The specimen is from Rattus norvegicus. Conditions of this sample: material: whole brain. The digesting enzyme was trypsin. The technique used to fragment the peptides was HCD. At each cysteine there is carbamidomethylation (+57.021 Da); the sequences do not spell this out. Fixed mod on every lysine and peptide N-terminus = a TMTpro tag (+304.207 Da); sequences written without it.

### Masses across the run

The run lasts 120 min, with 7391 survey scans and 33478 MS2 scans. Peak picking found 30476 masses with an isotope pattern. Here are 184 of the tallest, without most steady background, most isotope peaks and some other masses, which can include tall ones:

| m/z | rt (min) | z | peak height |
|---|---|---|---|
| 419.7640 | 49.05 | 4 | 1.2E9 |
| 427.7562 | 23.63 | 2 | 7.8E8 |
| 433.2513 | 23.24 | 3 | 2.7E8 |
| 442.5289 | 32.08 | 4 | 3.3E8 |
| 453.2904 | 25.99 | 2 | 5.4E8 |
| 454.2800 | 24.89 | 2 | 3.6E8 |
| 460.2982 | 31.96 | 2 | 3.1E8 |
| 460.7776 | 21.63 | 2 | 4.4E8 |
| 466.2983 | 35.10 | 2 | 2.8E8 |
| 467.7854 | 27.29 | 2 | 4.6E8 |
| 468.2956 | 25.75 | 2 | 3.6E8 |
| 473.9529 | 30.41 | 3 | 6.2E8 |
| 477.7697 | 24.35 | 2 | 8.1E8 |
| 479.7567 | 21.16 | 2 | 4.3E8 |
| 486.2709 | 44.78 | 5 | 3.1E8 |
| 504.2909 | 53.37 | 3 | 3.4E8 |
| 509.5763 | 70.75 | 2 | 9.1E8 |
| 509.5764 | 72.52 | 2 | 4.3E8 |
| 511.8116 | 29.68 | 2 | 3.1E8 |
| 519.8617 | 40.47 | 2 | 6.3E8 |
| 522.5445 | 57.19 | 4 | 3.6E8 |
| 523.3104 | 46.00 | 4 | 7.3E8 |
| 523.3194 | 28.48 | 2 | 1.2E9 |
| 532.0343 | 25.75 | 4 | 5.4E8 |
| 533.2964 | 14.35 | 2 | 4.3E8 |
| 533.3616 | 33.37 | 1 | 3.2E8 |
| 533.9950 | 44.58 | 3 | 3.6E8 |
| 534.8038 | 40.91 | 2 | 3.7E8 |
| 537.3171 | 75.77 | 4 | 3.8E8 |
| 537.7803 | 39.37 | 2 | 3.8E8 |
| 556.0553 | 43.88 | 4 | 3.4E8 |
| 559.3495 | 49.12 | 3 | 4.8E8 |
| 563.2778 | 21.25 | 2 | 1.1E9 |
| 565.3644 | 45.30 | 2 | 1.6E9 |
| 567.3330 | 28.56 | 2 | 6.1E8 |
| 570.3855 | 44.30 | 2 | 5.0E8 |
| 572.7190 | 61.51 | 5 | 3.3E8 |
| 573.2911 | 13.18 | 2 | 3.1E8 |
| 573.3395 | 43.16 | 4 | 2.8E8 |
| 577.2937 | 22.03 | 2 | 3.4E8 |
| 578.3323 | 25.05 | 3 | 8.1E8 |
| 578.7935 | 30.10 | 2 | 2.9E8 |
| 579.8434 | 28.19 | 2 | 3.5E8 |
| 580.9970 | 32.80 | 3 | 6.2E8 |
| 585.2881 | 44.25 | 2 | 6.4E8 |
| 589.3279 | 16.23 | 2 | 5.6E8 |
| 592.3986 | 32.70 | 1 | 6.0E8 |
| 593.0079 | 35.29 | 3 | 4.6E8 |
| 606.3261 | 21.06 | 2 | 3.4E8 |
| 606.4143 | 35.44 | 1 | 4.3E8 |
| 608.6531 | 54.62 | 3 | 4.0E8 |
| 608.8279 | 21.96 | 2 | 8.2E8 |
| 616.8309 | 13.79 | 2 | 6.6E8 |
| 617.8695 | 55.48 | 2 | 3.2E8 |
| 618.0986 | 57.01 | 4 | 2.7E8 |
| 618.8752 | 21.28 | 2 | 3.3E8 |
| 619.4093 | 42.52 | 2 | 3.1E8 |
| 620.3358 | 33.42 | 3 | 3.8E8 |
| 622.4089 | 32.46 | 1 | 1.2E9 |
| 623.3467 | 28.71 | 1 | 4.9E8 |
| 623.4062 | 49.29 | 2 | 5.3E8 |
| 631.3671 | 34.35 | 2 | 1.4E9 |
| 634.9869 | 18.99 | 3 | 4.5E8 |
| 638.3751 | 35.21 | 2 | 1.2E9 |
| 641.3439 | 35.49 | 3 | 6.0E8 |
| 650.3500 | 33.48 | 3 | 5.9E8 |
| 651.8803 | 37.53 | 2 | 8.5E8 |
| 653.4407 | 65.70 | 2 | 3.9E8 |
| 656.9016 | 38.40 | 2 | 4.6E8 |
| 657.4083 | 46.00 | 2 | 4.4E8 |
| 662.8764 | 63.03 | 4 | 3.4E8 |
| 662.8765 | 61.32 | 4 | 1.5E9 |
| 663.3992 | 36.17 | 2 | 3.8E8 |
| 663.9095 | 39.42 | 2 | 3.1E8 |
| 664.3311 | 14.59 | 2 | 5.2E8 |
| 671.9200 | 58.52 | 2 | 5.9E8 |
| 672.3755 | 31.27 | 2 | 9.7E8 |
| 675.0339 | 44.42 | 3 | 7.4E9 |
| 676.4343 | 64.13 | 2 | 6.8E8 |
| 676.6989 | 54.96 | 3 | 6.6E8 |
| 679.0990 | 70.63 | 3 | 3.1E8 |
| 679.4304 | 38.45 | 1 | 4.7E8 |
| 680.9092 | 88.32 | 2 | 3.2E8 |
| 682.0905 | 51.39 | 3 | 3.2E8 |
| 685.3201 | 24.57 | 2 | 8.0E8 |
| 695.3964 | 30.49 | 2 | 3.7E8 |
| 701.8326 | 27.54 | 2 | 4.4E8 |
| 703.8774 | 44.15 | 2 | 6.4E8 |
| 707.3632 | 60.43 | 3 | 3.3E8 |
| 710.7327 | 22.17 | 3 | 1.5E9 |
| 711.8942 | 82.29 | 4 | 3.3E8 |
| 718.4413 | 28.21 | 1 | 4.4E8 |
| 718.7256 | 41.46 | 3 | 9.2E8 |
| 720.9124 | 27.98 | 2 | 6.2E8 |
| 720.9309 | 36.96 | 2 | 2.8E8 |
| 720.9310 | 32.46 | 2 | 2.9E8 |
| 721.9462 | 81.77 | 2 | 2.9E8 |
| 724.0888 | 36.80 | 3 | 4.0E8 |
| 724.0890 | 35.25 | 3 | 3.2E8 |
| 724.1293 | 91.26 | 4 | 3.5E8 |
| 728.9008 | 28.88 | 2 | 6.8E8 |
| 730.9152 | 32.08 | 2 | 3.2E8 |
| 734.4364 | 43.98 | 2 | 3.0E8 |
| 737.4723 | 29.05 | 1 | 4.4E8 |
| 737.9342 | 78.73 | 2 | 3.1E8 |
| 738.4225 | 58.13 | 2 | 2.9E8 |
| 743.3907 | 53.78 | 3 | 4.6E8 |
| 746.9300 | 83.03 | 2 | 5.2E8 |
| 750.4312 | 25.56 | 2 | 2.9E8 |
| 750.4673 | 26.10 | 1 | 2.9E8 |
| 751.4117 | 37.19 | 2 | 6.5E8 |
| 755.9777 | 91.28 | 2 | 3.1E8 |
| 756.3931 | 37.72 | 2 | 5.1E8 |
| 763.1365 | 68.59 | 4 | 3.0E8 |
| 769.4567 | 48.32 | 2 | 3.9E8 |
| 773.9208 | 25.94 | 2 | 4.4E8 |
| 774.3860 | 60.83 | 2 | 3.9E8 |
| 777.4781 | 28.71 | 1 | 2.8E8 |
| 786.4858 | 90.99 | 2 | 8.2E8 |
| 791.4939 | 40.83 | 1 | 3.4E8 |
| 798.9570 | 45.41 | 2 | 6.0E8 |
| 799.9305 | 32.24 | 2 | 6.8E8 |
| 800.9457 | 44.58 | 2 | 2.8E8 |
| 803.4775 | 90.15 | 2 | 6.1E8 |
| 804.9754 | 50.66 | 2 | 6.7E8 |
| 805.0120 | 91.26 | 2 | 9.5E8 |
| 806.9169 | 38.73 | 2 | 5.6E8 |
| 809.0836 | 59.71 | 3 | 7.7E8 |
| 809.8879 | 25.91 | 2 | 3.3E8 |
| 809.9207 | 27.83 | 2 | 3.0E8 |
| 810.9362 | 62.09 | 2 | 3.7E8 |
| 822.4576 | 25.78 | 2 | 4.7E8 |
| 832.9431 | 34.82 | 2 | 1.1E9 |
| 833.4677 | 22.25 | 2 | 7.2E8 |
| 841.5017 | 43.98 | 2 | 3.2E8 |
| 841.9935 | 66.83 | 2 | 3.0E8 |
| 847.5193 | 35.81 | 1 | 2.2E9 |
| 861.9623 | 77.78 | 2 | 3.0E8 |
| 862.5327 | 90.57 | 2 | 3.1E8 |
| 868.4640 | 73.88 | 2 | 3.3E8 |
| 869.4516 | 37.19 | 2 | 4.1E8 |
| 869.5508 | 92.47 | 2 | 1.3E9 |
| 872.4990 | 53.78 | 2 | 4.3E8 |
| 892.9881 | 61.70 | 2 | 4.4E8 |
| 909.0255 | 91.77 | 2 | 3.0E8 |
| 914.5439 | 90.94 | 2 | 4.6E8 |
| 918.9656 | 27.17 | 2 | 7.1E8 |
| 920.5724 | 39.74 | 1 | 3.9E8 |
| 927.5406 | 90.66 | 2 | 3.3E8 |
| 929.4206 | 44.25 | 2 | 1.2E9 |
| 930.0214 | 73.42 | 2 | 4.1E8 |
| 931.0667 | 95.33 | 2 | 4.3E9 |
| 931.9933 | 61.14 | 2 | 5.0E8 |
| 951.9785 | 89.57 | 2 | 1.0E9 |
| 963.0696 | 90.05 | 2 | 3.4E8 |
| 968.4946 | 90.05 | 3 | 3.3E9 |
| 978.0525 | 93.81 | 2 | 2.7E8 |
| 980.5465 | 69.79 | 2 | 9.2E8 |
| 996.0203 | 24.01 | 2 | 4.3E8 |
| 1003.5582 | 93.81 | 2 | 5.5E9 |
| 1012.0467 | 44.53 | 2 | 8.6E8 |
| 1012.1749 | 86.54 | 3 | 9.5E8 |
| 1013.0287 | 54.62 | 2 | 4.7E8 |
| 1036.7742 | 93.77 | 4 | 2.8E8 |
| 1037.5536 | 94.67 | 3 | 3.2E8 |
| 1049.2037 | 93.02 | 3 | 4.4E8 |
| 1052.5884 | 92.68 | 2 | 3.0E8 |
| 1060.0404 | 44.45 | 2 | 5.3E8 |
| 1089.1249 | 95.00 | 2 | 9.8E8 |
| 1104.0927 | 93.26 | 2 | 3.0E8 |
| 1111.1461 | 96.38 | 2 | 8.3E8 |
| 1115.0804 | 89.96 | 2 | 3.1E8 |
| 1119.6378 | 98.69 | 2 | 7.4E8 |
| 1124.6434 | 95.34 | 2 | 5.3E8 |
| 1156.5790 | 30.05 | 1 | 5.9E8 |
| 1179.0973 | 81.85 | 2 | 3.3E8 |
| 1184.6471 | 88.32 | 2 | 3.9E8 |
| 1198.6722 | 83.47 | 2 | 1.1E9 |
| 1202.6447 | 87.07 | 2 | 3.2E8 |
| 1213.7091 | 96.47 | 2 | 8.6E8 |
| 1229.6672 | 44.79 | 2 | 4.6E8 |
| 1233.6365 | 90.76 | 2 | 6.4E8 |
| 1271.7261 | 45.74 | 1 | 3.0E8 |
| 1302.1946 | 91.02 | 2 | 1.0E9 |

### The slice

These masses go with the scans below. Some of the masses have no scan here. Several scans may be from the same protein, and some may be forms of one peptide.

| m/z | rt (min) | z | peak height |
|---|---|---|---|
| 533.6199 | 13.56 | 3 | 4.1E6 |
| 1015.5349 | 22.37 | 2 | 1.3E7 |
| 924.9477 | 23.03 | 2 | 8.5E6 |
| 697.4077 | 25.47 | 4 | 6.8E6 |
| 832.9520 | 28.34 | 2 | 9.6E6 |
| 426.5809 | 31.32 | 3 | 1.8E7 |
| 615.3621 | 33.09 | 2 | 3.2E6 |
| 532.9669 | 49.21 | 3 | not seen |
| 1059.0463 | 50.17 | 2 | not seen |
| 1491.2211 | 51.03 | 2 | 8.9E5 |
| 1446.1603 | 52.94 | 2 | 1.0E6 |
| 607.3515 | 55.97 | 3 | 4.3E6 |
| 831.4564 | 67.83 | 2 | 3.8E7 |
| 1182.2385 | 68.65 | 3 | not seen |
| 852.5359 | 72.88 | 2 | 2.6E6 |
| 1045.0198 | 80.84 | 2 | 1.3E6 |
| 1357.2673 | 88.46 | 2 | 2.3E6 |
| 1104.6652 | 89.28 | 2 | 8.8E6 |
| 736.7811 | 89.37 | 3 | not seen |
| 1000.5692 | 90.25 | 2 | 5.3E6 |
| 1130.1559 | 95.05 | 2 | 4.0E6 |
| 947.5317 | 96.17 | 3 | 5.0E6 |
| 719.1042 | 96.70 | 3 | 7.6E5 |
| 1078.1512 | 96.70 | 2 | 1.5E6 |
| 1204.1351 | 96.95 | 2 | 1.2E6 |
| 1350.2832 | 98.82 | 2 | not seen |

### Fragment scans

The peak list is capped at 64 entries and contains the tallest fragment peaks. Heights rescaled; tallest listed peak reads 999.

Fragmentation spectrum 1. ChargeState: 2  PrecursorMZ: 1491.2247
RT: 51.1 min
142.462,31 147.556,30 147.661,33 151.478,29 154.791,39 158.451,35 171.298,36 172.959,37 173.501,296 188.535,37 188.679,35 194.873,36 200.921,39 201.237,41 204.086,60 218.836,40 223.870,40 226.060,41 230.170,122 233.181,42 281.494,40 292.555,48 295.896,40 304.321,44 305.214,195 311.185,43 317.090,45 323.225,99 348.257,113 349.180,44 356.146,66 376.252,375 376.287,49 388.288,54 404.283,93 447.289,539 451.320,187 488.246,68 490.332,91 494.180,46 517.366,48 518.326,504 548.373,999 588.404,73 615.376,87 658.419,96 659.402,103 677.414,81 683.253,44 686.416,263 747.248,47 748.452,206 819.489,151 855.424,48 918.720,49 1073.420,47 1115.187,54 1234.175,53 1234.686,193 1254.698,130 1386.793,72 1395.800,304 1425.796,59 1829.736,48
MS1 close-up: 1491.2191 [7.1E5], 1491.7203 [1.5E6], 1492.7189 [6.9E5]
Proposed peptide: AAAPAPEEEM[Oxidation]DECEQALAAEPK
Reliability: 0.90
Protein: Elongation factor 1-gamma (Eef1g, Q68FR6)
Assigned peaks:
305.214 → intact tag
348.257 → a1
356.146 → internal-PEE
376.252 → b1
447.289 → b2
451.320 → y1
490.332 → a3
518.326 → b3
548.373 → y2
615.376 → b4
658.419 → a5
659.402 → y3-H2O
677.414 → y3
686.416 → b5
747.248 → internal-PEEEM[Oxidation]D
748.452 → y4
819.489 → y5

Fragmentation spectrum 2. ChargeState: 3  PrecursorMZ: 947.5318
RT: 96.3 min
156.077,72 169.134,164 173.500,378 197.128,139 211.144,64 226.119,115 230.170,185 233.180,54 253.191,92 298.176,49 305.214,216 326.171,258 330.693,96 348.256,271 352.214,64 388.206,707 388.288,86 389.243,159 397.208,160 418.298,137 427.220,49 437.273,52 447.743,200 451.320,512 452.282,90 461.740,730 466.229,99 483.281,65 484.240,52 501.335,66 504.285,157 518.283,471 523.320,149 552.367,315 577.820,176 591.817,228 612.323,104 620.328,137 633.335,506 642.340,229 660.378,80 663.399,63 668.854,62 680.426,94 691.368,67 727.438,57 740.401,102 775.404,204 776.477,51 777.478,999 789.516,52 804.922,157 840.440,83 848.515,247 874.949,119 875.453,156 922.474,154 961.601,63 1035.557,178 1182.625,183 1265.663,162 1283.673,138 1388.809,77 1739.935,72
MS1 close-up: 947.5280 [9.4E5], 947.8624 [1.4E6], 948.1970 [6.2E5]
Proposed peptide: FAHDFLFTPVEASLLAPQTK
Reliability: 0.99
Protein: Arsenite methyltransferase (As3mt, Q8VHT6)
Assigned peaks:
169.134 → internal-PV-CO
197.128 → internal-PV
226.119 → internal-PQ
298.176 → internal-TPV
305.214 → intact tag
326.171 → internal-PVE
330.693 → b3^2
388.206 → b4^2
389.243 → y4^2
397.208 → internal-PVEA
427.220 → internal-TPVE
451.320 → y1
452.282 → b1
461.740 → b5^2
484.240 → internal-PVEAS
518.283 → b6^2
523.320 → b2
552.367 → y2
591.817 → b7^2
633.335 → b8-H2O^2
642.340 → b8^2
660.378 → b3
663.399 → y3-NH3
680.426 → y3
740.401 → b10^2
775.404 → b4
777.478 → y4
804.922 → b11^2
840.440 → b12^2
848.515 → y5
874.949 → b13-H2O^2
875.453 → b13-H2O^2 iso1
922.474 → b5
961.601 → y6
1035.557 → b6
1182.625 → b7
1265.663 → b8-H2O
1283.673 → b8

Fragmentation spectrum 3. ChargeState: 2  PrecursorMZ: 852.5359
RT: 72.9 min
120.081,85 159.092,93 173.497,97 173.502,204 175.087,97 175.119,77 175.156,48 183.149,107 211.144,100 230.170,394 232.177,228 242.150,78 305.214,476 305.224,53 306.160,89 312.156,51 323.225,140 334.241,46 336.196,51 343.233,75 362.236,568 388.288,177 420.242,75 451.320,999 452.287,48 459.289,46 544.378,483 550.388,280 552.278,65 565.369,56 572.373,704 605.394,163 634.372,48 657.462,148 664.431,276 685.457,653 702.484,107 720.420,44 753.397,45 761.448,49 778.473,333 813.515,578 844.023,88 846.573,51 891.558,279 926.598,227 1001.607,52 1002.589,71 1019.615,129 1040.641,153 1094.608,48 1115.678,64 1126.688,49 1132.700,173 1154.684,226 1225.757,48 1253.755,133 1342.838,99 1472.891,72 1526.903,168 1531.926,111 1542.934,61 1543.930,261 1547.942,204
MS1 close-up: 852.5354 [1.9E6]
Proposed peptide: GPILQLNNVK
Reliability: 0.99
Protein: Cell surface glycoprotein MUC18 (Mcam, Q9EPF2)
Assigned peaks:
183.149 → internal-PI-CO
211.144 → internal-PI
242.150 → internal-LQ
305.214 → intact tag
334.241 → a1
362.236 → b1
451.320 → y1
452.287 → internal-PILQ
459.289 → b2
544.378 → a3
550.388 → y2
565.369 → internal-PILQL
572.373 → b3
657.462 → a4
664.431 → y3
685.457 → b4
761.448 → y4-NH3
778.473 → y4
813.515 → b5
844.023 → precursor-NH3^2
891.558 → y5
926.598 → b6
1002.589 → y6-NH3
1019.615 → y6
1040.641 → b7
1115.678 → y7-NH3
1126.688 → a8
1132.700 → y7
1154.684 → b8
1225.757 → a9
1253.755 → b9
1342.838 → y9

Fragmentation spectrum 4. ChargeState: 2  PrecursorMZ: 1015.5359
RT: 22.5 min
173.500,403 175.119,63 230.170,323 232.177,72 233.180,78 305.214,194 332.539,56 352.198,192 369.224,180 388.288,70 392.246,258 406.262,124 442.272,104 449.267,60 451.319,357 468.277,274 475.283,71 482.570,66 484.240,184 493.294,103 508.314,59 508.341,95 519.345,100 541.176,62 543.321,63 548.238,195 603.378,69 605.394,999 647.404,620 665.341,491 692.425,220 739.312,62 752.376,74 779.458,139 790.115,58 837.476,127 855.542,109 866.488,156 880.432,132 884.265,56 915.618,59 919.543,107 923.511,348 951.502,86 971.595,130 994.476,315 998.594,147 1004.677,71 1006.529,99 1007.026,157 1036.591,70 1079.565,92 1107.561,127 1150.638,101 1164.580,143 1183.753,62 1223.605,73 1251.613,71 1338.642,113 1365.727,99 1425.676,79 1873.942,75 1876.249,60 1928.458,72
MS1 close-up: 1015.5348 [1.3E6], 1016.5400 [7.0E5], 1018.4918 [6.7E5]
Proposed peptide: STGDSQNLGSSSPGK
Reliability: 0.99
Protein: Growth arrest-specific protein 7 (Gas7, A0A8I5ZM72)
Assigned peaks:
305.214 → intact tag
392.246 → b1
451.319 → y1
475.283 → b2-H2O
493.294 → b2
508.341 → y2
605.394 → y3
665.341 → b4
692.425 → y4
752.376 → b5
779.458 → y5
866.488 → y6
880.432 → b6
923.511 → y7
994.476 → b7
1006.529 → precursor-H2O^2
1007.026 → precursor-NH3^2
1036.591 → y8
1079.565 → a8
1107.561 → b8
1150.638 → y9
1164.580 → b9
1251.613 → b10
1338.642 → b11
1365.727 → y11
1425.676 → b12

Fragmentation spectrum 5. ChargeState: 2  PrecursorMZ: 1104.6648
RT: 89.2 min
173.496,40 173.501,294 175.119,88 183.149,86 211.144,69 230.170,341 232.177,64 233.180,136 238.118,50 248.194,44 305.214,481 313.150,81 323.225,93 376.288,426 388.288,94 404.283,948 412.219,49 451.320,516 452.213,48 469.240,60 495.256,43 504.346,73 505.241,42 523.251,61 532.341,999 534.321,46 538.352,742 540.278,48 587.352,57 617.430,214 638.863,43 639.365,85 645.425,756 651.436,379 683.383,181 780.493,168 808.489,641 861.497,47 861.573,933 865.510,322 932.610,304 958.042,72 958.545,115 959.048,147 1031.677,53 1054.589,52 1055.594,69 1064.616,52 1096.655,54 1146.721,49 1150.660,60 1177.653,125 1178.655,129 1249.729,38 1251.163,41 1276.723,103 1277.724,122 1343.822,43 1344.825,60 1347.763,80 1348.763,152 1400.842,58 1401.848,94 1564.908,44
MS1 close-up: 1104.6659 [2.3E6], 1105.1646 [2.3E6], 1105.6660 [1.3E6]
Proposed peptide: VQLYGPTNVAPIISK
Reliability: 0.99
Protein: Copine-7 (Cpne7, H1UBN0)
Assigned peaks:
183.149 → internal-PI-CO
211.144 → internal-PI
305.214 → intact tag
313.150 → internal-PTN
376.288 → a1
404.283 → b1
412.219 → internal-PTNV
451.320 → y1
504.346 → a2
532.341 → b2
538.352 → y2
617.430 → a3
645.425 → b3
651.436 → y3
780.493 → a4
808.489 → b4
861.573 → y5
865.510 → b5
932.610 → y6
1031.677 → y7
1177.653 → b8
1178.655 → b8 iso1
1276.723 → b9
1277.724 → b9 iso1
1343.822 → y10
1344.825 → y10 iso1
1347.763 → b10
1400.842 → y11
1401.848 → y11 iso1

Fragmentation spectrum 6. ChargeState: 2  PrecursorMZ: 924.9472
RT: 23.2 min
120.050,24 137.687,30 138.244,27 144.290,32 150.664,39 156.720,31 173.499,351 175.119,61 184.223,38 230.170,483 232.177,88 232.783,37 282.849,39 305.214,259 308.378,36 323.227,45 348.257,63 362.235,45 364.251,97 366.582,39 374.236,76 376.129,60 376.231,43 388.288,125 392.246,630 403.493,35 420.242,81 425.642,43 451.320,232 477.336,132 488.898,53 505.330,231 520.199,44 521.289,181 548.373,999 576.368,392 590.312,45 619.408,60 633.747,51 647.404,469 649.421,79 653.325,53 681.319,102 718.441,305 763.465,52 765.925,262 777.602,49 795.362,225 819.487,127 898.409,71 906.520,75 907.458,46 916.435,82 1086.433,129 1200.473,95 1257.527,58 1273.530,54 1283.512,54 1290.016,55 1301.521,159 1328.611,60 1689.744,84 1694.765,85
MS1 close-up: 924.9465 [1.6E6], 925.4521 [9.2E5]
Proposed peptide: SECNMCNTPK
Reliability: 0.99
Protein: Zinc finger Ran-binding domain-containing protein 2 (Zranb2, O35986)
Assigned peaks:
305.214 → intact tag
364.251 → a1
376.129 → internal-CNT
392.246 → b1
451.320 → y1
521.289 → b2
548.373 → y2
649.421 → y3
653.325 → a3
681.319 → b3
763.465 → y4
795.362 → b4
916.435 → precursor-NH3^2
1086.433 → b6
1200.473 → b7
1273.530 → a8
1283.512 → b8-H2O
1301.521 → b8
1328.611 → y8

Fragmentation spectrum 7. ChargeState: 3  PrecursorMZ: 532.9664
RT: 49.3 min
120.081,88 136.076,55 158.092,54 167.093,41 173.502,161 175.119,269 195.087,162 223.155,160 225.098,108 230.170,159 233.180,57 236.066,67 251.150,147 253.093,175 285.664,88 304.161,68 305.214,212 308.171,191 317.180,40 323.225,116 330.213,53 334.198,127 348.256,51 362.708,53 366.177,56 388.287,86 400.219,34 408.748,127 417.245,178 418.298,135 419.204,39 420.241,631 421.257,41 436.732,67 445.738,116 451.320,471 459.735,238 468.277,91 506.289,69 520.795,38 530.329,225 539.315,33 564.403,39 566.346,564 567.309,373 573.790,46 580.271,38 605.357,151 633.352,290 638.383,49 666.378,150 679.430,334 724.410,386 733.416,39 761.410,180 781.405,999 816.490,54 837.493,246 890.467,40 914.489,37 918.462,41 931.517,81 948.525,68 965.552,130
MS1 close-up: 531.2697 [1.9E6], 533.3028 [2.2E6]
Proposed peptide: DFVDHLDK
Reliability: 0.99
Protein: Beta-arrestin-2 (Arrb2, P29067)
Assigned peaks:
120.081 → imm. F
223.155 → internal-HL-CO
225.098 → internal-DH-CO
251.150 → internal-HL
253.093 → internal-DH
305.214 → intact tag
366.177 → internal-DHL
408.748 → y4^2
420.241 → b1
451.320 → y1
459.735 → b5^2
539.315 → a2
566.346 → y2
567.309 → b2
573.790 → b7^2
638.383 → a3
666.378 → b3
679.430 → y3
781.405 → b4
816.490 → y4
890.467 → a5
914.489 → y5-NH3
918.462 → b5
931.517 → y5

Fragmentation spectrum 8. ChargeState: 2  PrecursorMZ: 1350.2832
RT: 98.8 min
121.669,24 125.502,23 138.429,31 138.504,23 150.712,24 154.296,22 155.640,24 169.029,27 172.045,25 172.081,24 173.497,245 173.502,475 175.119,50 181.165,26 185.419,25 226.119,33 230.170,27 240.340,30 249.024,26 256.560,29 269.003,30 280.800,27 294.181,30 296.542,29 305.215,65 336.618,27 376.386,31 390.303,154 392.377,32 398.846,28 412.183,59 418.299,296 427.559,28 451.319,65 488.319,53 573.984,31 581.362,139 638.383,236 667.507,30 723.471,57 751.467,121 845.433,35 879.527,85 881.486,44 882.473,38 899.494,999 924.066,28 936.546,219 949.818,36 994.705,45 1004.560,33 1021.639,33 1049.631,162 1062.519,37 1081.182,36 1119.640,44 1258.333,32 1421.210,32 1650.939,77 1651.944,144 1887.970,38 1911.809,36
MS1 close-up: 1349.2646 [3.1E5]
Proposed peptide: LYGIQGIPTLIVLDPQGEVITR
Reliability: 0.90
Protein: Nucleoredoxin (Nxn, A0A8I6A4C2)
Assigned peaks:
175.119 → y1
226.119 → internal-PQ
305.215 → intact tag
390.303 → a1
412.183 → internal-PQGE
418.299 → b1
488.319 → y4
581.362 → b2
638.383 → b3
723.471 → a4
751.467 → b4
879.527 → b5
881.486 → y8-H2O
882.473 → y8-NH3
899.494 → y8
936.546 → b6
1021.639 → a7
1049.631 → b7
1650.939 → y15
1651.944 → y15 iso1

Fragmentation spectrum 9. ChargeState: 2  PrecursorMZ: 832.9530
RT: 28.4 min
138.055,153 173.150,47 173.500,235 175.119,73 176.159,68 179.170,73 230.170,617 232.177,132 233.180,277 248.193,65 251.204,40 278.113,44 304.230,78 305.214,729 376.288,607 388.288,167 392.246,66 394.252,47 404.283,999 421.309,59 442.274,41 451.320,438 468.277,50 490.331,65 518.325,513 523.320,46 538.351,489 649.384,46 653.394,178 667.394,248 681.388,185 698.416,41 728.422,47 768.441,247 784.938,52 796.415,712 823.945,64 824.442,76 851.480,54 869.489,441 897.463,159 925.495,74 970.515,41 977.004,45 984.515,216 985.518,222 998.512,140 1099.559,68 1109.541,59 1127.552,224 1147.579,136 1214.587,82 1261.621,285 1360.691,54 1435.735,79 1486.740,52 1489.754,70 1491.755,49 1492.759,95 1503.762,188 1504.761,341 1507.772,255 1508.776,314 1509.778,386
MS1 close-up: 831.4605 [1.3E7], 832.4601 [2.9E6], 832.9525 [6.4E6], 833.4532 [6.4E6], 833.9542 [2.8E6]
Proposed peptide: VNYDTTESK
Reliability: 0.99
Protein: U1 small nuclear ribonucleoprotein 70 kDa (Snrnp70, F7FIU1)
Assigned peaks:
278.113 → internal-NY
305.214 → intact tag
376.288 → a1
404.283 → b1
451.320 → y1
490.331 → a2
518.325 → b2
538.351 → y2
649.384 → y3-H2O
653.394 → a3
667.394 → y3
681.388 → b3
768.441 → y4
796.415 → b4
823.945 → precursor-H2O^2
824.442 → precursor-NH3^2
851.480 → y5-H2O
869.489 → y5
897.463 → b5
970.515 → a6
984.515 → y6
985.518 → y6 iso1
998.512 → b6
1099.559 → a7
1109.541 → b7-H2O
1127.552 → b7
1147.579 → y7
1214.587 → b8
1261.621 → y8

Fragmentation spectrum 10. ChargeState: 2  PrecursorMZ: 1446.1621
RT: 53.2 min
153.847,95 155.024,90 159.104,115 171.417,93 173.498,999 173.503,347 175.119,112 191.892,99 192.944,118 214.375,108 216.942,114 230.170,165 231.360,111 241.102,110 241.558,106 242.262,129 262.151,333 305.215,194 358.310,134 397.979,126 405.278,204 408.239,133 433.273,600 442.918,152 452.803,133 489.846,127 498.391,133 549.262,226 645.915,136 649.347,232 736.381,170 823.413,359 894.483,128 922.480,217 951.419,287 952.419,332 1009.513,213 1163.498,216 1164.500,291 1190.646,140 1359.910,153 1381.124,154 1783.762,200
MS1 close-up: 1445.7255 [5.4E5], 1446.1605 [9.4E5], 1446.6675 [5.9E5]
Proposed peptide: QSESSVSTPSASFEPDICESAESR
Reliability: 0.90
Protein: UBX domain-containing protein 4 (Ubxn4, Q5HZY0)
Assigned peaks:
175.119 → y1
262.151 → y2
305.215 → intact tag
405.278 → a1
433.273 → b1
549.262 → y5
649.347 → b3
736.381 → b4
823.413 → b5
894.483 → a6
922.480 → b6
951.419 → y8
952.419 → y8 iso1
1009.513 → b7
1163.498 → y10
1164.500 → y10 iso1

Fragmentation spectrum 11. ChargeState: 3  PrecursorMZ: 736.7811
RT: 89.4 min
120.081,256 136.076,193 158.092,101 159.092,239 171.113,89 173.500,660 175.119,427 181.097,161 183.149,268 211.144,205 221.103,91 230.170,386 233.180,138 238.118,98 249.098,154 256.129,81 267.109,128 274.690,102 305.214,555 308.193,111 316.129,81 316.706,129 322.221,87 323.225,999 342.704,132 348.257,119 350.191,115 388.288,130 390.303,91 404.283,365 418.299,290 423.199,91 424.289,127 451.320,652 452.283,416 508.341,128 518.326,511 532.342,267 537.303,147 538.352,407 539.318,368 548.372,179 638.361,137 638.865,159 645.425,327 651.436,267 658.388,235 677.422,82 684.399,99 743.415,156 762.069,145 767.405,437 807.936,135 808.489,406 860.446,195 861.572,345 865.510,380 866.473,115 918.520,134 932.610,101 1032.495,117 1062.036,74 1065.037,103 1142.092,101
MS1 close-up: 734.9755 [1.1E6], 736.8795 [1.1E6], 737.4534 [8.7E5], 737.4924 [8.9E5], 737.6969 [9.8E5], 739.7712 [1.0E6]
Same neutral mass as scan 5, in a different charge state and at about the same time. Shared peaks include scan 5's b3, b4, b5, y1, y2, y3, y5 and y6.
Proposed peptide: VQLYGPTNVAPIISK
Reliability: 0.99
Protein: Copine-7 (Cpne7, H1UBN0)
Assigned peaks:
136.076 → imm. Y
238.118 → internal-GPT-H2O
256.129 → internal-GPT
305.214 → intact tag
404.283 → b1
451.320 → y1
532.342 → b2
538.352 → y2
645.425 → b3
651.436 → y3
808.489 → b4
861.572 → y5
865.510 → b5
932.610 → y6

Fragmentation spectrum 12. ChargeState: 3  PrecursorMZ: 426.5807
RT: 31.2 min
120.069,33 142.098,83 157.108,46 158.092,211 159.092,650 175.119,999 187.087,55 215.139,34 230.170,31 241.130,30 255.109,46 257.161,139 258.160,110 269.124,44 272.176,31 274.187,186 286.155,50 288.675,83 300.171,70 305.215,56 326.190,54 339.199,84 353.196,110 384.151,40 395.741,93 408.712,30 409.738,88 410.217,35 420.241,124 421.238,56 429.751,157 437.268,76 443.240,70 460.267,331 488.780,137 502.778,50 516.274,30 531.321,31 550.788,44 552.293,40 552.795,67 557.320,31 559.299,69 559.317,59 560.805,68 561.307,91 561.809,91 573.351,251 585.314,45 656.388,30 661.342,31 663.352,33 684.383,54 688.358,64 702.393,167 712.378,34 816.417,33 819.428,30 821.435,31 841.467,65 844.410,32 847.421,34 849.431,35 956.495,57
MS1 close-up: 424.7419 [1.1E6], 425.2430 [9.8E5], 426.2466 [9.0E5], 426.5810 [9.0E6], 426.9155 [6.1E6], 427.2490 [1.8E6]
Proposed peptide: DRELWVR
Reliability: 0.99
Protein: Growth arrest-specific protein 7 (Gas7, A0A8I5ZM72)
Assigned peaks:
157.108 → y1-H2O
158.092 → y1-NH3
159.092 → imm. W
175.119 → y1
257.161 → y2-NH3
258.160 → internal-WV-CO
272.176 → internal-LW-CO
274.187 → y2
286.155 → internal-WV
288.675 → b2^2
300.171 → internal-LW
305.215 → intact tag
353.196 → b3^2
409.738 → b4^2
420.241 → b1
421.238 → y6-NH3^2
429.751 → y6^2
443.240 → y3-NH3
460.267 → y3
502.778 → b5^2
559.317 → b2-NH3
573.351 → y4
585.314 → internal-RELW
684.383 → y5-H2O
688.358 → b3-NH3
702.393 → y5
841.467 → y6-NH3

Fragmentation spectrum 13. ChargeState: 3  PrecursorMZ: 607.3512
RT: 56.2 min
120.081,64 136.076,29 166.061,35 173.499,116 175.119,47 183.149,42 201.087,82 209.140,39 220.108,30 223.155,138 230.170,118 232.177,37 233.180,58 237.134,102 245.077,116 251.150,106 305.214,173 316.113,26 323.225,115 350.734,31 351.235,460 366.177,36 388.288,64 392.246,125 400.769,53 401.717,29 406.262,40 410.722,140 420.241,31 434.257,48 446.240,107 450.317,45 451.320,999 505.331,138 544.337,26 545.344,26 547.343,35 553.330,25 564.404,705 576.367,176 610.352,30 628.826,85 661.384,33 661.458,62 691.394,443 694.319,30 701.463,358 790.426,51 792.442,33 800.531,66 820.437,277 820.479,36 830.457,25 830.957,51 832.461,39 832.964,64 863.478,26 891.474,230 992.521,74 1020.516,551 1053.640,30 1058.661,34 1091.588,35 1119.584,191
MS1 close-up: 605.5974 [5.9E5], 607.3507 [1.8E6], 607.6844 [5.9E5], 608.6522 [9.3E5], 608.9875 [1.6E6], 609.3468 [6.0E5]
Proposed peptide: SLADEAEVHLK
Reliability: 0.99
Protein: Growth arrest-specific protein 7 (Gas7, A0A8I5ZM72)
Assigned peaks:
201.087 → internal-EA
209.140 → internal-VH-CO
223.155 → internal-HL-CO
237.134 → internal-VH
245.077 → internal-DE
251.150 → internal-HL
305.214 → intact tag
316.113 → internal-ADE
351.235 → y3^2
366.177 → internal-EVH
392.246 → b1
400.769 → y4^2
451.320 → y1
505.331 → b2
564.404 → y2
576.367 → b3
628.826 → b9^2
691.394 → b4
701.463 → y3
792.442 → a5
800.531 → y4
820.437 → b5
863.478 → a6
891.474 → b6
992.521 → a7
1020.516 → b7
1091.588 → a8
1119.584 → b8

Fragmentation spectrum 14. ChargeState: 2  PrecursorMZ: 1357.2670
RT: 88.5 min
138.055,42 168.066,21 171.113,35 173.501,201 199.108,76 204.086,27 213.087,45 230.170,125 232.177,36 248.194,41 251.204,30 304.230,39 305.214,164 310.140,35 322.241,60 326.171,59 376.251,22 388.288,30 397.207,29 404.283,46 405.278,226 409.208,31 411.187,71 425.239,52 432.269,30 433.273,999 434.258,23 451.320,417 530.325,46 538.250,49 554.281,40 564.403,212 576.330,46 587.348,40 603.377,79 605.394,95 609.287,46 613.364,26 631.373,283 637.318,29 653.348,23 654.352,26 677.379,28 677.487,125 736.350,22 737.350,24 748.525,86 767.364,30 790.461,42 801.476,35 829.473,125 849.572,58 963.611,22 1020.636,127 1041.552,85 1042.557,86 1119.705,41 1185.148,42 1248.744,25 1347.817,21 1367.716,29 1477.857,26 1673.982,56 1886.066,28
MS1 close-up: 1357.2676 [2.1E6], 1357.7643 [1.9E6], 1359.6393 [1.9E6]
Proposed peptide: QPTPTPDPVEVEVGNTALLK
Reliability: 0.99
Protein: Cell surface glycoprotein MUC18 (Mcam, Q9EPF2)
Assigned peaks:
171.113 → internal-PT-CO
199.108 → internal-PT
213.087 → internal-PD
305.214 → intact tag
310.140 → internal-PDP
326.171 → internal-PVE
397.207 → internal-PTPT
405.278 → a1
409.208 → internal-PDPV
411.187 → internal-PTPD
425.239 → internal-PVEV
433.273 → b1
451.320 → y1
530.325 → b2
538.250 → internal-PDPVE
554.281 → internal-PVEVE
564.403 → y2
603.377 → a3
609.287 → internal-PTPTPD
613.364 → b3-H2O
631.373 → b3
637.318 → internal-PDPVEV
653.348 → internal-PVEVEV
677.487 → y3
748.525 → y4
801.476 → a5
829.473 → b5
849.572 → y5
963.611 → y6
1020.636 → y7
1041.552 → b7
1042.557 → b7 iso1
1119.705 → y8
1248.744 → y9
1347.817 → y10

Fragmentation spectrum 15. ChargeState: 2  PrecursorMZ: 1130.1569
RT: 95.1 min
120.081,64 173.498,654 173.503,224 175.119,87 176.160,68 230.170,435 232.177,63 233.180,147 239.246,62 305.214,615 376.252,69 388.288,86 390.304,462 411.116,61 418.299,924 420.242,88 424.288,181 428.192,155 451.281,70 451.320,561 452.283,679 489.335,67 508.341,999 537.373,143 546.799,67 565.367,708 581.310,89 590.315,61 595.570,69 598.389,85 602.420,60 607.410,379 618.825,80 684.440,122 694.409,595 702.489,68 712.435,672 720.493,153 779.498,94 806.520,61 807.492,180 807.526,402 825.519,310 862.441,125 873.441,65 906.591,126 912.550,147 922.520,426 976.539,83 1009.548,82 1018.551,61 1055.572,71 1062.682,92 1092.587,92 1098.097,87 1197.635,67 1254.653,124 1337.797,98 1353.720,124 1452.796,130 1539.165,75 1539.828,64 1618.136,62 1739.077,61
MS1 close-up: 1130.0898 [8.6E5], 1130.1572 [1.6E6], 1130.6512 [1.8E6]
Proposed peptide: LFEIDSTSGVVSLVGK
Reliability: 0.99
Protein: Protocadherin 7 (Pcdh7, A0A8I6AB03)
Assigned peaks:
120.081 → imm. F
305.214 → intact tag
390.304 → a1
418.299 → b1
451.320 → y1
508.341 → y2
537.373 → a2
565.367 → b2
607.410 → y3
694.409 → b3
720.493 → y4
779.498 → a4
807.492 → b4
807.526 → y5
906.591 → y6
922.520 → b5
1009.548 → b6
1062.682 → y8
1092.587 → b7-H2O
1197.635 → b8
1254.653 → b9
1337.797 → y11
1353.720 → b10
1452.796 → b11
1539.828 → b12

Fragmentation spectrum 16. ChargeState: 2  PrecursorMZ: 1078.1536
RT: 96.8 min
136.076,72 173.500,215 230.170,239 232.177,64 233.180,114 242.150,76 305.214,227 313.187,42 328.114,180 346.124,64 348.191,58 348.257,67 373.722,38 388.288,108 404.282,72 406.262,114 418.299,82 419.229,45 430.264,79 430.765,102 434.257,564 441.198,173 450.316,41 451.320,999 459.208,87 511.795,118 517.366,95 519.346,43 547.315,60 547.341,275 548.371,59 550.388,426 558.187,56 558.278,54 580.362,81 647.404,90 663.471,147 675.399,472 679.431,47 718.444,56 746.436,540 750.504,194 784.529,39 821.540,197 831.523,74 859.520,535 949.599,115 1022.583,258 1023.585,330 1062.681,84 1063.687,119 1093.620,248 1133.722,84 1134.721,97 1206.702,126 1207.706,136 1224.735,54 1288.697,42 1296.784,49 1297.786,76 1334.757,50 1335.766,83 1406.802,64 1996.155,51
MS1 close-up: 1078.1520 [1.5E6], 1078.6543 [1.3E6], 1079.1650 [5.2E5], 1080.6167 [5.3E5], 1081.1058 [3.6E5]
Proposed peptide: ELQALYALQASIVK
Reliability: 0.99
Protein: Eukaryotic translation initiation factor 4 gamma, 3 (Eif4g3, A0A8I6A378)
Assigned peaks:
136.076 → imm. Y
242.150 → internal-LQ
305.214 → intact tag
313.187 → internal-LQA
348.191 → internal-ALY
406.262 → a1
419.229 → internal-ALYA
434.257 → b1
451.320 → y1
519.346 → a2
547.341 → b2
550.388 → y2
647.404 → a3
663.471 → y3
675.399 → b3
718.444 → a4
746.436 → b4
750.504 → y4
821.540 → y5
831.523 → a5
859.520 → b5
949.599 → y6
1022.583 → b6
1023.585 → b6 iso1
1062.681 → y7
1093.620 → b7
1133.722 → y8
1134.721 → y8 iso1
1206.702 → b8
1207.706 → b8 iso1
1296.784 → y9
1297.786 → y9 iso1
1334.757 → b9

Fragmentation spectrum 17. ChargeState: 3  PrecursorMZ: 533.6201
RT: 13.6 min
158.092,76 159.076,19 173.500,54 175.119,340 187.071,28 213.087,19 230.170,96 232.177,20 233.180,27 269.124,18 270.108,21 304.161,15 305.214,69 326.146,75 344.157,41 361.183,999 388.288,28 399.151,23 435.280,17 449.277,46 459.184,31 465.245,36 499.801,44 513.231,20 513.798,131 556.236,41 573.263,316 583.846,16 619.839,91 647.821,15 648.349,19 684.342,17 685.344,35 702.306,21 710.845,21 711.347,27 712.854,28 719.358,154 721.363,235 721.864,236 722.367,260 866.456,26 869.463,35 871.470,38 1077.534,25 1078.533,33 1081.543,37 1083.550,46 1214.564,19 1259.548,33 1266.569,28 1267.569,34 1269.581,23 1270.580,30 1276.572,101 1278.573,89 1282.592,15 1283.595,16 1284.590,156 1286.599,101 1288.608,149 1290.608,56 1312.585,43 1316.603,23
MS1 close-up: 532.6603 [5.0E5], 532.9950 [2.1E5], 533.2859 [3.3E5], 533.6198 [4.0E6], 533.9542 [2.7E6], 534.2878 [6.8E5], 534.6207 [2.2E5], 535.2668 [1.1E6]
Proposed peptide: CKEPDGER
Reliability: 0.99
Protein: CB1 cannabinoid receptor-interacting protein 1 (Cnrip1, Q5M7A7)
Assigned peaks:
158.092 → y1-NH3
159.076 → internal-GE-CO
175.119 → y1
187.071 → internal-GE
213.087 → internal-PD
270.108 → internal-PDG
304.161 → y2
305.214 → intact tag
344.157 → y3-NH3
361.183 → y3
399.151 → internal-EPDG
449.277 → b2^2
459.184 → y4-NH3
465.245 → b1
513.798 → b3^2
556.236 → y5-NH3
573.263 → y5
619.839 → b5^2
648.349 → b6^2
702.306 → y6

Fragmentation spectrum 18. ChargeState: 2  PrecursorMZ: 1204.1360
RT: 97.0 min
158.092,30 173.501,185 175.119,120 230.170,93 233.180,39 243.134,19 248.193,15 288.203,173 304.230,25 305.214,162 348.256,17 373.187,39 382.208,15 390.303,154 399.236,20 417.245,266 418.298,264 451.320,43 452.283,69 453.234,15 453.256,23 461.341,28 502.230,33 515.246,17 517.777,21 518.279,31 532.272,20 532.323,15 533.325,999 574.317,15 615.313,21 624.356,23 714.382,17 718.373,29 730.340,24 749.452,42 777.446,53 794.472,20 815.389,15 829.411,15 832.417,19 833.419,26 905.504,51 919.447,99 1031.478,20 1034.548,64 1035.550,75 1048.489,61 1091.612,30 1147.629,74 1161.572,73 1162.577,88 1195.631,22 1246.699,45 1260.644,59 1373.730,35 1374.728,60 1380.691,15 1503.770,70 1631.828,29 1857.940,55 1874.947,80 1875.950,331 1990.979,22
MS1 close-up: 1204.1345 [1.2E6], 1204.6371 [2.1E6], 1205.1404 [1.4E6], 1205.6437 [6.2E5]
Proposed peptide: LDPFQELVLESNSVDELR
Reliability: 0.99
Protein: Ubiquitin carboxyl-terminal hydrolase 47 (Usp47, A0A8I6A571)
Assigned peaks:
158.092 → y1-NH3
175.119 → y1
243.134 → internal-EL
288.203 → y2
305.214 → intact tag
373.187 → internal-PFQ
390.303 → a1
399.236 → y3-H2O
417.245 → y3
418.298 → b1
502.230 → internal-PFQE
515.246 → y4-NH3
532.272 → y4
533.325 → b2
615.313 → internal-PFQEL
714.382 → internal-PFQELV
718.373 → y6
749.452 → a4
777.446 → b4
815.389 → y7-NH3
832.417 → y7
905.504 → b5
919.447 → y8
1034.548 → b6
1035.550 → b6 iso1
1048.489 → y9
1147.629 → b7
1161.572 → y10
1162.577 → y10 iso1
1195.631 → precursor-NH3^2
1246.699 → b8
1260.644 → y11
1373.730 → y12
1874.947 → y16

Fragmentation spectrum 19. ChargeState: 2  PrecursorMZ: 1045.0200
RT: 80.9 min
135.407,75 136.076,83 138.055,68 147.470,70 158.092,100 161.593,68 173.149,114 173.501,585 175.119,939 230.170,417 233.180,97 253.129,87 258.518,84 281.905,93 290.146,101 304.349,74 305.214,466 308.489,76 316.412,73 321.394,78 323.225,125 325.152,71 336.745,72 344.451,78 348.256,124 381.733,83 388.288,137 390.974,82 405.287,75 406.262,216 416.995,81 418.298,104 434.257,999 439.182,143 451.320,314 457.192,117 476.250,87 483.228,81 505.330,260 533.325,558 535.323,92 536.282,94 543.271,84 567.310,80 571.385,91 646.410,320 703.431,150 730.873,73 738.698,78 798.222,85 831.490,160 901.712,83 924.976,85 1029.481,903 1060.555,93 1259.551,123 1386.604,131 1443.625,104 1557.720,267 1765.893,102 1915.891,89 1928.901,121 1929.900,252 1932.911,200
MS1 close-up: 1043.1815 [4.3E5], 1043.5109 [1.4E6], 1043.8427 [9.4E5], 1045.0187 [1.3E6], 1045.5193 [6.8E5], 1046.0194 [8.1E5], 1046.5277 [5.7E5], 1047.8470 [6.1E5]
Proposed peptide: EVLGGANDGCLYVFDR
Reliability: 0.99
Protein: DDB1- and CUL4-associated factor 11 (Dcaf11, Q5M9G8)
Assigned peaks:
136.076 → imm. Y
158.092 → y1-NH3
175.119 → y1
290.146 → y2
305.214 → intact tag
406.262 → a1
434.257 → b1
505.330 → a2
533.325 → b2
536.282 → y4
646.410 → b3
703.431 → b4
831.490 → b6
1029.481 → y8
1060.555 → b8
1386.604 → y12
1443.625 → y13

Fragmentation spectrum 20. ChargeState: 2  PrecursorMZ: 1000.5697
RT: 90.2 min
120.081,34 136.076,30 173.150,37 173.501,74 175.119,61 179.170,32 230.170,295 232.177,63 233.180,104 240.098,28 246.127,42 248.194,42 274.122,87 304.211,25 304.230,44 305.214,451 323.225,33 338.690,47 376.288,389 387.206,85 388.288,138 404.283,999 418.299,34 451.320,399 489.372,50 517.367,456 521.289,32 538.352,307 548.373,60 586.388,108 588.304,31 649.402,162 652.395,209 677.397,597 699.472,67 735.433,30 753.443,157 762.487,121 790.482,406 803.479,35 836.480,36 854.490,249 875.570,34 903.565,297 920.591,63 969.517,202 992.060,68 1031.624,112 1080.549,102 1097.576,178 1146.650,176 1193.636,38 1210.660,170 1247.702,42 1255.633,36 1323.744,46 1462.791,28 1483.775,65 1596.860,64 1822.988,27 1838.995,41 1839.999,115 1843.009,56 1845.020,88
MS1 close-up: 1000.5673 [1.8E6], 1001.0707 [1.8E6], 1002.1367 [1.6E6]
Proposed peptide: VLCIIQDTTNSK
Reliability: 0.99
Protein: Ubiquitin carboxyl-terminal hydrolase 47 (Usp47, A0A8I6A571)
Assigned peaks:
246.127 → internal-LC-CO
274.122 → internal-LC
305.214 → intact tag
376.288 → a1
387.206 → internal-LCI
404.283 → b1
451.320 → y1
489.372 → a2
517.367 → b2
538.352 → y2
649.402 → a3
652.395 → y3
677.397 → b3
735.433 → y4-H2O
753.443 → y4
762.487 → a4
790.482 → b4
836.480 → y5-H2O
854.490 → y5
875.570 → a5
903.565 → b5
969.517 → y6
992.060 → precursor-NH3^2
1031.624 → b6
1080.549 → y7-NH3
1097.576 → y7
1146.650 → b7
1193.636 → y8-NH3
1210.660 → y8
1247.702 → b8
1323.744 → y9
1462.791 → b10
1483.775 → y10
1596.860 → y11

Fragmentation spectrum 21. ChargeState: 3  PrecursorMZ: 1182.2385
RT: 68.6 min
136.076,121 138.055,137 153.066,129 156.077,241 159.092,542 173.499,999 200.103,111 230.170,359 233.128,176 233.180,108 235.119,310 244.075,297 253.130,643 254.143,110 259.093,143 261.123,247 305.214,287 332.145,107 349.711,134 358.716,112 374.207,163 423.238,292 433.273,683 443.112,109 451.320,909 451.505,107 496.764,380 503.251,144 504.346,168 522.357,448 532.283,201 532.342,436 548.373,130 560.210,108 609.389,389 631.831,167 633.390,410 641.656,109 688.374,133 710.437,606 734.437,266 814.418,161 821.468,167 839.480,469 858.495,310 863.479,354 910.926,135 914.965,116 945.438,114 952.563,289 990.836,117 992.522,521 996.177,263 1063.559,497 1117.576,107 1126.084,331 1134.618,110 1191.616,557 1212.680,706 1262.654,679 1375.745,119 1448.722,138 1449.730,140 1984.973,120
Proposed peptide: QVTTEEAQAWCM[Oxidation]ENGNYPYLETSAK
Reliability: 0.90
Protein: small monomeric GTPase (Rab9b, D3ZP15)
Assigned peaks:
136.076 → imm. Y
159.092 → imm. W
200.103 → internal-AQ
233.128 → internal-YP-CO
259.093 → internal-EE
261.123 → internal-YP
305.214 → intact tag
332.145 → internal-TTE
374.207 → internal-PYL
433.273 → b1
451.320 → y1
503.251 → internal-PYLE
504.346 → a2
522.357 → y2
532.342 → b2
609.389 → y3
633.390 → b3
688.374 → y9^2
710.437 → y4
734.437 → b4
821.468 → y5-H2O
839.480 → y5
863.479 → b5
952.563 → y6
992.522 → b6
1063.559 → b7
1191.616 → b8
1212.680 → y8
1262.654 → b9
1375.745 → y9
1448.722 → b10
1449.730 → b10 iso1

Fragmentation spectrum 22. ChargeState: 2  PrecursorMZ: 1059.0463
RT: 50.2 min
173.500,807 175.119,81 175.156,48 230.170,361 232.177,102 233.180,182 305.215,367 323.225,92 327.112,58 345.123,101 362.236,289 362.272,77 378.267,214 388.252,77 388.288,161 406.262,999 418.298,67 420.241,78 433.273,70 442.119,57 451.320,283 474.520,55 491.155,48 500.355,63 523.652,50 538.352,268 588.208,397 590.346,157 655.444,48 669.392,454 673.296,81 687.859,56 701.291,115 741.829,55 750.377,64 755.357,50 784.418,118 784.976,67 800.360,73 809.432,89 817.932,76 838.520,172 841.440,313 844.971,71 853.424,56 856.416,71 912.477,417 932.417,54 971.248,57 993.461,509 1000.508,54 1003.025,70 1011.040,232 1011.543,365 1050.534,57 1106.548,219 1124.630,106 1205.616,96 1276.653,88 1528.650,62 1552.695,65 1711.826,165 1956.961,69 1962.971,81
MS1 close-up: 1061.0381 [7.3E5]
Proposed peptide: TPSCQDIVAGDMSK
Reliability: 0.99
Protein: Lymphocyte-specific protein 1 (Lsp1, A0A8I5ZYW3)
Assigned peaks:
305.215 → intact tag
327.112 → internal-PSC-H2O
345.123 → internal-PSC
378.267 → a1
406.262 → b1
451.320 → y1
491.155 → internal-SCQD
538.352 → y2
588.208 → internal-PSCQD
590.346 → b3
669.392 → y3
701.291 → internal-PSCQDI
750.377 → b4
784.418 → y4
841.440 → y5
856.416 → y13^2
912.477 → y6
993.461 → b6
1011.543 → y7
1050.534 → precursor-NH3^2
1106.548 → b7
1124.630 → y8
1205.616 → b8
1276.653 → b9
1711.826 → y13

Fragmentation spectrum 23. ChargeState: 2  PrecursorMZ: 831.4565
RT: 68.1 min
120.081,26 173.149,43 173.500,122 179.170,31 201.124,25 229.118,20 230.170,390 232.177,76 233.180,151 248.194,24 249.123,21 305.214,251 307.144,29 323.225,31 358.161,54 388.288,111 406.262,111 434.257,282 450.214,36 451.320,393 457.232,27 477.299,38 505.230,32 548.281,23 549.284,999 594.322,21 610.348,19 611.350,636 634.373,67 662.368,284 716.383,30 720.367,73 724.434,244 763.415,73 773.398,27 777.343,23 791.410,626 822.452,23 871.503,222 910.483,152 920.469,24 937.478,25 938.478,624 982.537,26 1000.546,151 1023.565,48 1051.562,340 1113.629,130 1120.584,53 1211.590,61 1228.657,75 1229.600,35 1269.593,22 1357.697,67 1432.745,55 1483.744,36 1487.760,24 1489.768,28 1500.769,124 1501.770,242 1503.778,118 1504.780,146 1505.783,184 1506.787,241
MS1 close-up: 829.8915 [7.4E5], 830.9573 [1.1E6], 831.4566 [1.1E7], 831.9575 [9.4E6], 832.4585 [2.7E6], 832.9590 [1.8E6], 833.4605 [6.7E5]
Proposed peptide: EDIEFICK
Reliability: 0.99
Protein: T-complex protein 1 subunit delta (Cct4, Q7TPB1)
Assigned peaks:
120.081 → imm. F
201.124 → internal-DI-CO
229.118 → internal-DI
305.214 → intact tag
358.161 → internal-DIE
406.262 → a1
434.257 → b1
451.320 → y1
505.230 → internal-DIEF
549.284 → b2
594.322 → y2-NH3
611.350 → y2
634.373 → a3
662.368 → b3
724.434 → y3
763.415 → a4
773.398 → b4-H2O
791.410 → b4
822.452 → precursor-H2O^2
871.503 → y4
910.483 → a5
920.469 → b5-H2O
938.478 → b5
982.537 → y5-H2O
1000.546 → y5
1023.565 → a6
1051.562 → b6
1113.629 → y6
1211.590 → b7
1228.657 → y7

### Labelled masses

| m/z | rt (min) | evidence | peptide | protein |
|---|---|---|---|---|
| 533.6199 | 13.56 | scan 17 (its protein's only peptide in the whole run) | CKEPDGER | Cnrip1 (rests on one peptide) |
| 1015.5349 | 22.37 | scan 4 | STGDSQNLGSSSPGK | Gas7 |
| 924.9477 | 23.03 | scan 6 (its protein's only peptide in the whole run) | SECNMCNTPK | Zranb2 (rests on one peptide) |
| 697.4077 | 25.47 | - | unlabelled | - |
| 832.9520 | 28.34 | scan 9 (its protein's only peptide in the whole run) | VNYDTTESK | Snrnp70 (rests on one peptide) |
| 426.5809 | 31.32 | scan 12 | DRELWVR | Gas7 |
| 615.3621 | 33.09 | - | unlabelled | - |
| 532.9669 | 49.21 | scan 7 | DFVDHLDK | Arrb2 |
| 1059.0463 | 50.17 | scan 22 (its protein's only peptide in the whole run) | TPSCQDIVAGDMSK | Lsp1 (rests on one peptide) |
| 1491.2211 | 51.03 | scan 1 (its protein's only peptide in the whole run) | AAAPAPEEEM[Oxidation]DECEQALAAEPK | Eef1g (rests on one peptide) |
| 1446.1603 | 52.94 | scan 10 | QSESSVSTPSASFEPDICESAESR | Ubxn4 |
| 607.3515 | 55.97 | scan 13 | SLADEAEVHLK | Gas7 |
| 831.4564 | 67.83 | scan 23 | EDIEFICK | Cct4 |
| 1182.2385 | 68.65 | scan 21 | QVTTEEAQAWCM[Oxidation]ENGNYPYLETSAK | Rab9b |
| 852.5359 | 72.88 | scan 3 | GPILQLNNVK | Mcam |
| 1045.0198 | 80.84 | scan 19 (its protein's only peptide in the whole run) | EVLGGANDGCLYVFDR | Dcaf11 (rests on one peptide) |
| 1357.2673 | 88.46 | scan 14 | QPTPTPDPVEVEVGNTALLK | Mcam |
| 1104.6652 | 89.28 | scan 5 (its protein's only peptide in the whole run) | VQLYGPTNVAPIISK | Cpne7 (rests on one peptide) |
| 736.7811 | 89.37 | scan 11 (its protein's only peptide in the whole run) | VQLYGPTNVAPIISK | Cpne7 (rests on one peptide) |
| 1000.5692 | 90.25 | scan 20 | VLCIIQDTTNSK | Usp47 |
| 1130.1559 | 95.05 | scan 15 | LFEIDSTSGVVSLVGK | Pcdh7 |
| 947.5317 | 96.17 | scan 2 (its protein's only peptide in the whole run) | FAHDFLFTPVEASLLAPQTK | As3mt (rests on one peptide) |
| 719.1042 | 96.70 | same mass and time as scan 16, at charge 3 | ELQALYALQASIVK | Eif4g3 |
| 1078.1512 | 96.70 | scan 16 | ELQALYALQASIVK | Eif4g3 |
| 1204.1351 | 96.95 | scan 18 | LDPFQELVLESNSVDELR | Usp47 |
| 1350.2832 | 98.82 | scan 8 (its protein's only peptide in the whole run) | LYGIQGIPTLIVLDPQGEVITR | Nxn (rests on one peptide) |

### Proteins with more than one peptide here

- Scans 3 and 14: 2 peptides of Cell surface glycoprotein MUC18 (Mcam, Q9EPF2). These scans cover residues 30-49 and 391-400 of its 648 residues.
- Scans 4, 12 and 13: 3 peptides of Growth arrest-specific protein 7 (Gas7, A0A8I5ZM72). These scans cover residues 152-166, 281-291 and 456-462 of its 476 residues.
- Scans 18 and 20: 2 peptides of Ubiquitin carboxyl-terminal hydrolase 47 (Usp47, A0A8I6A571). These scans cover residues 43-54 and 1259-1276 of its 1395 residues.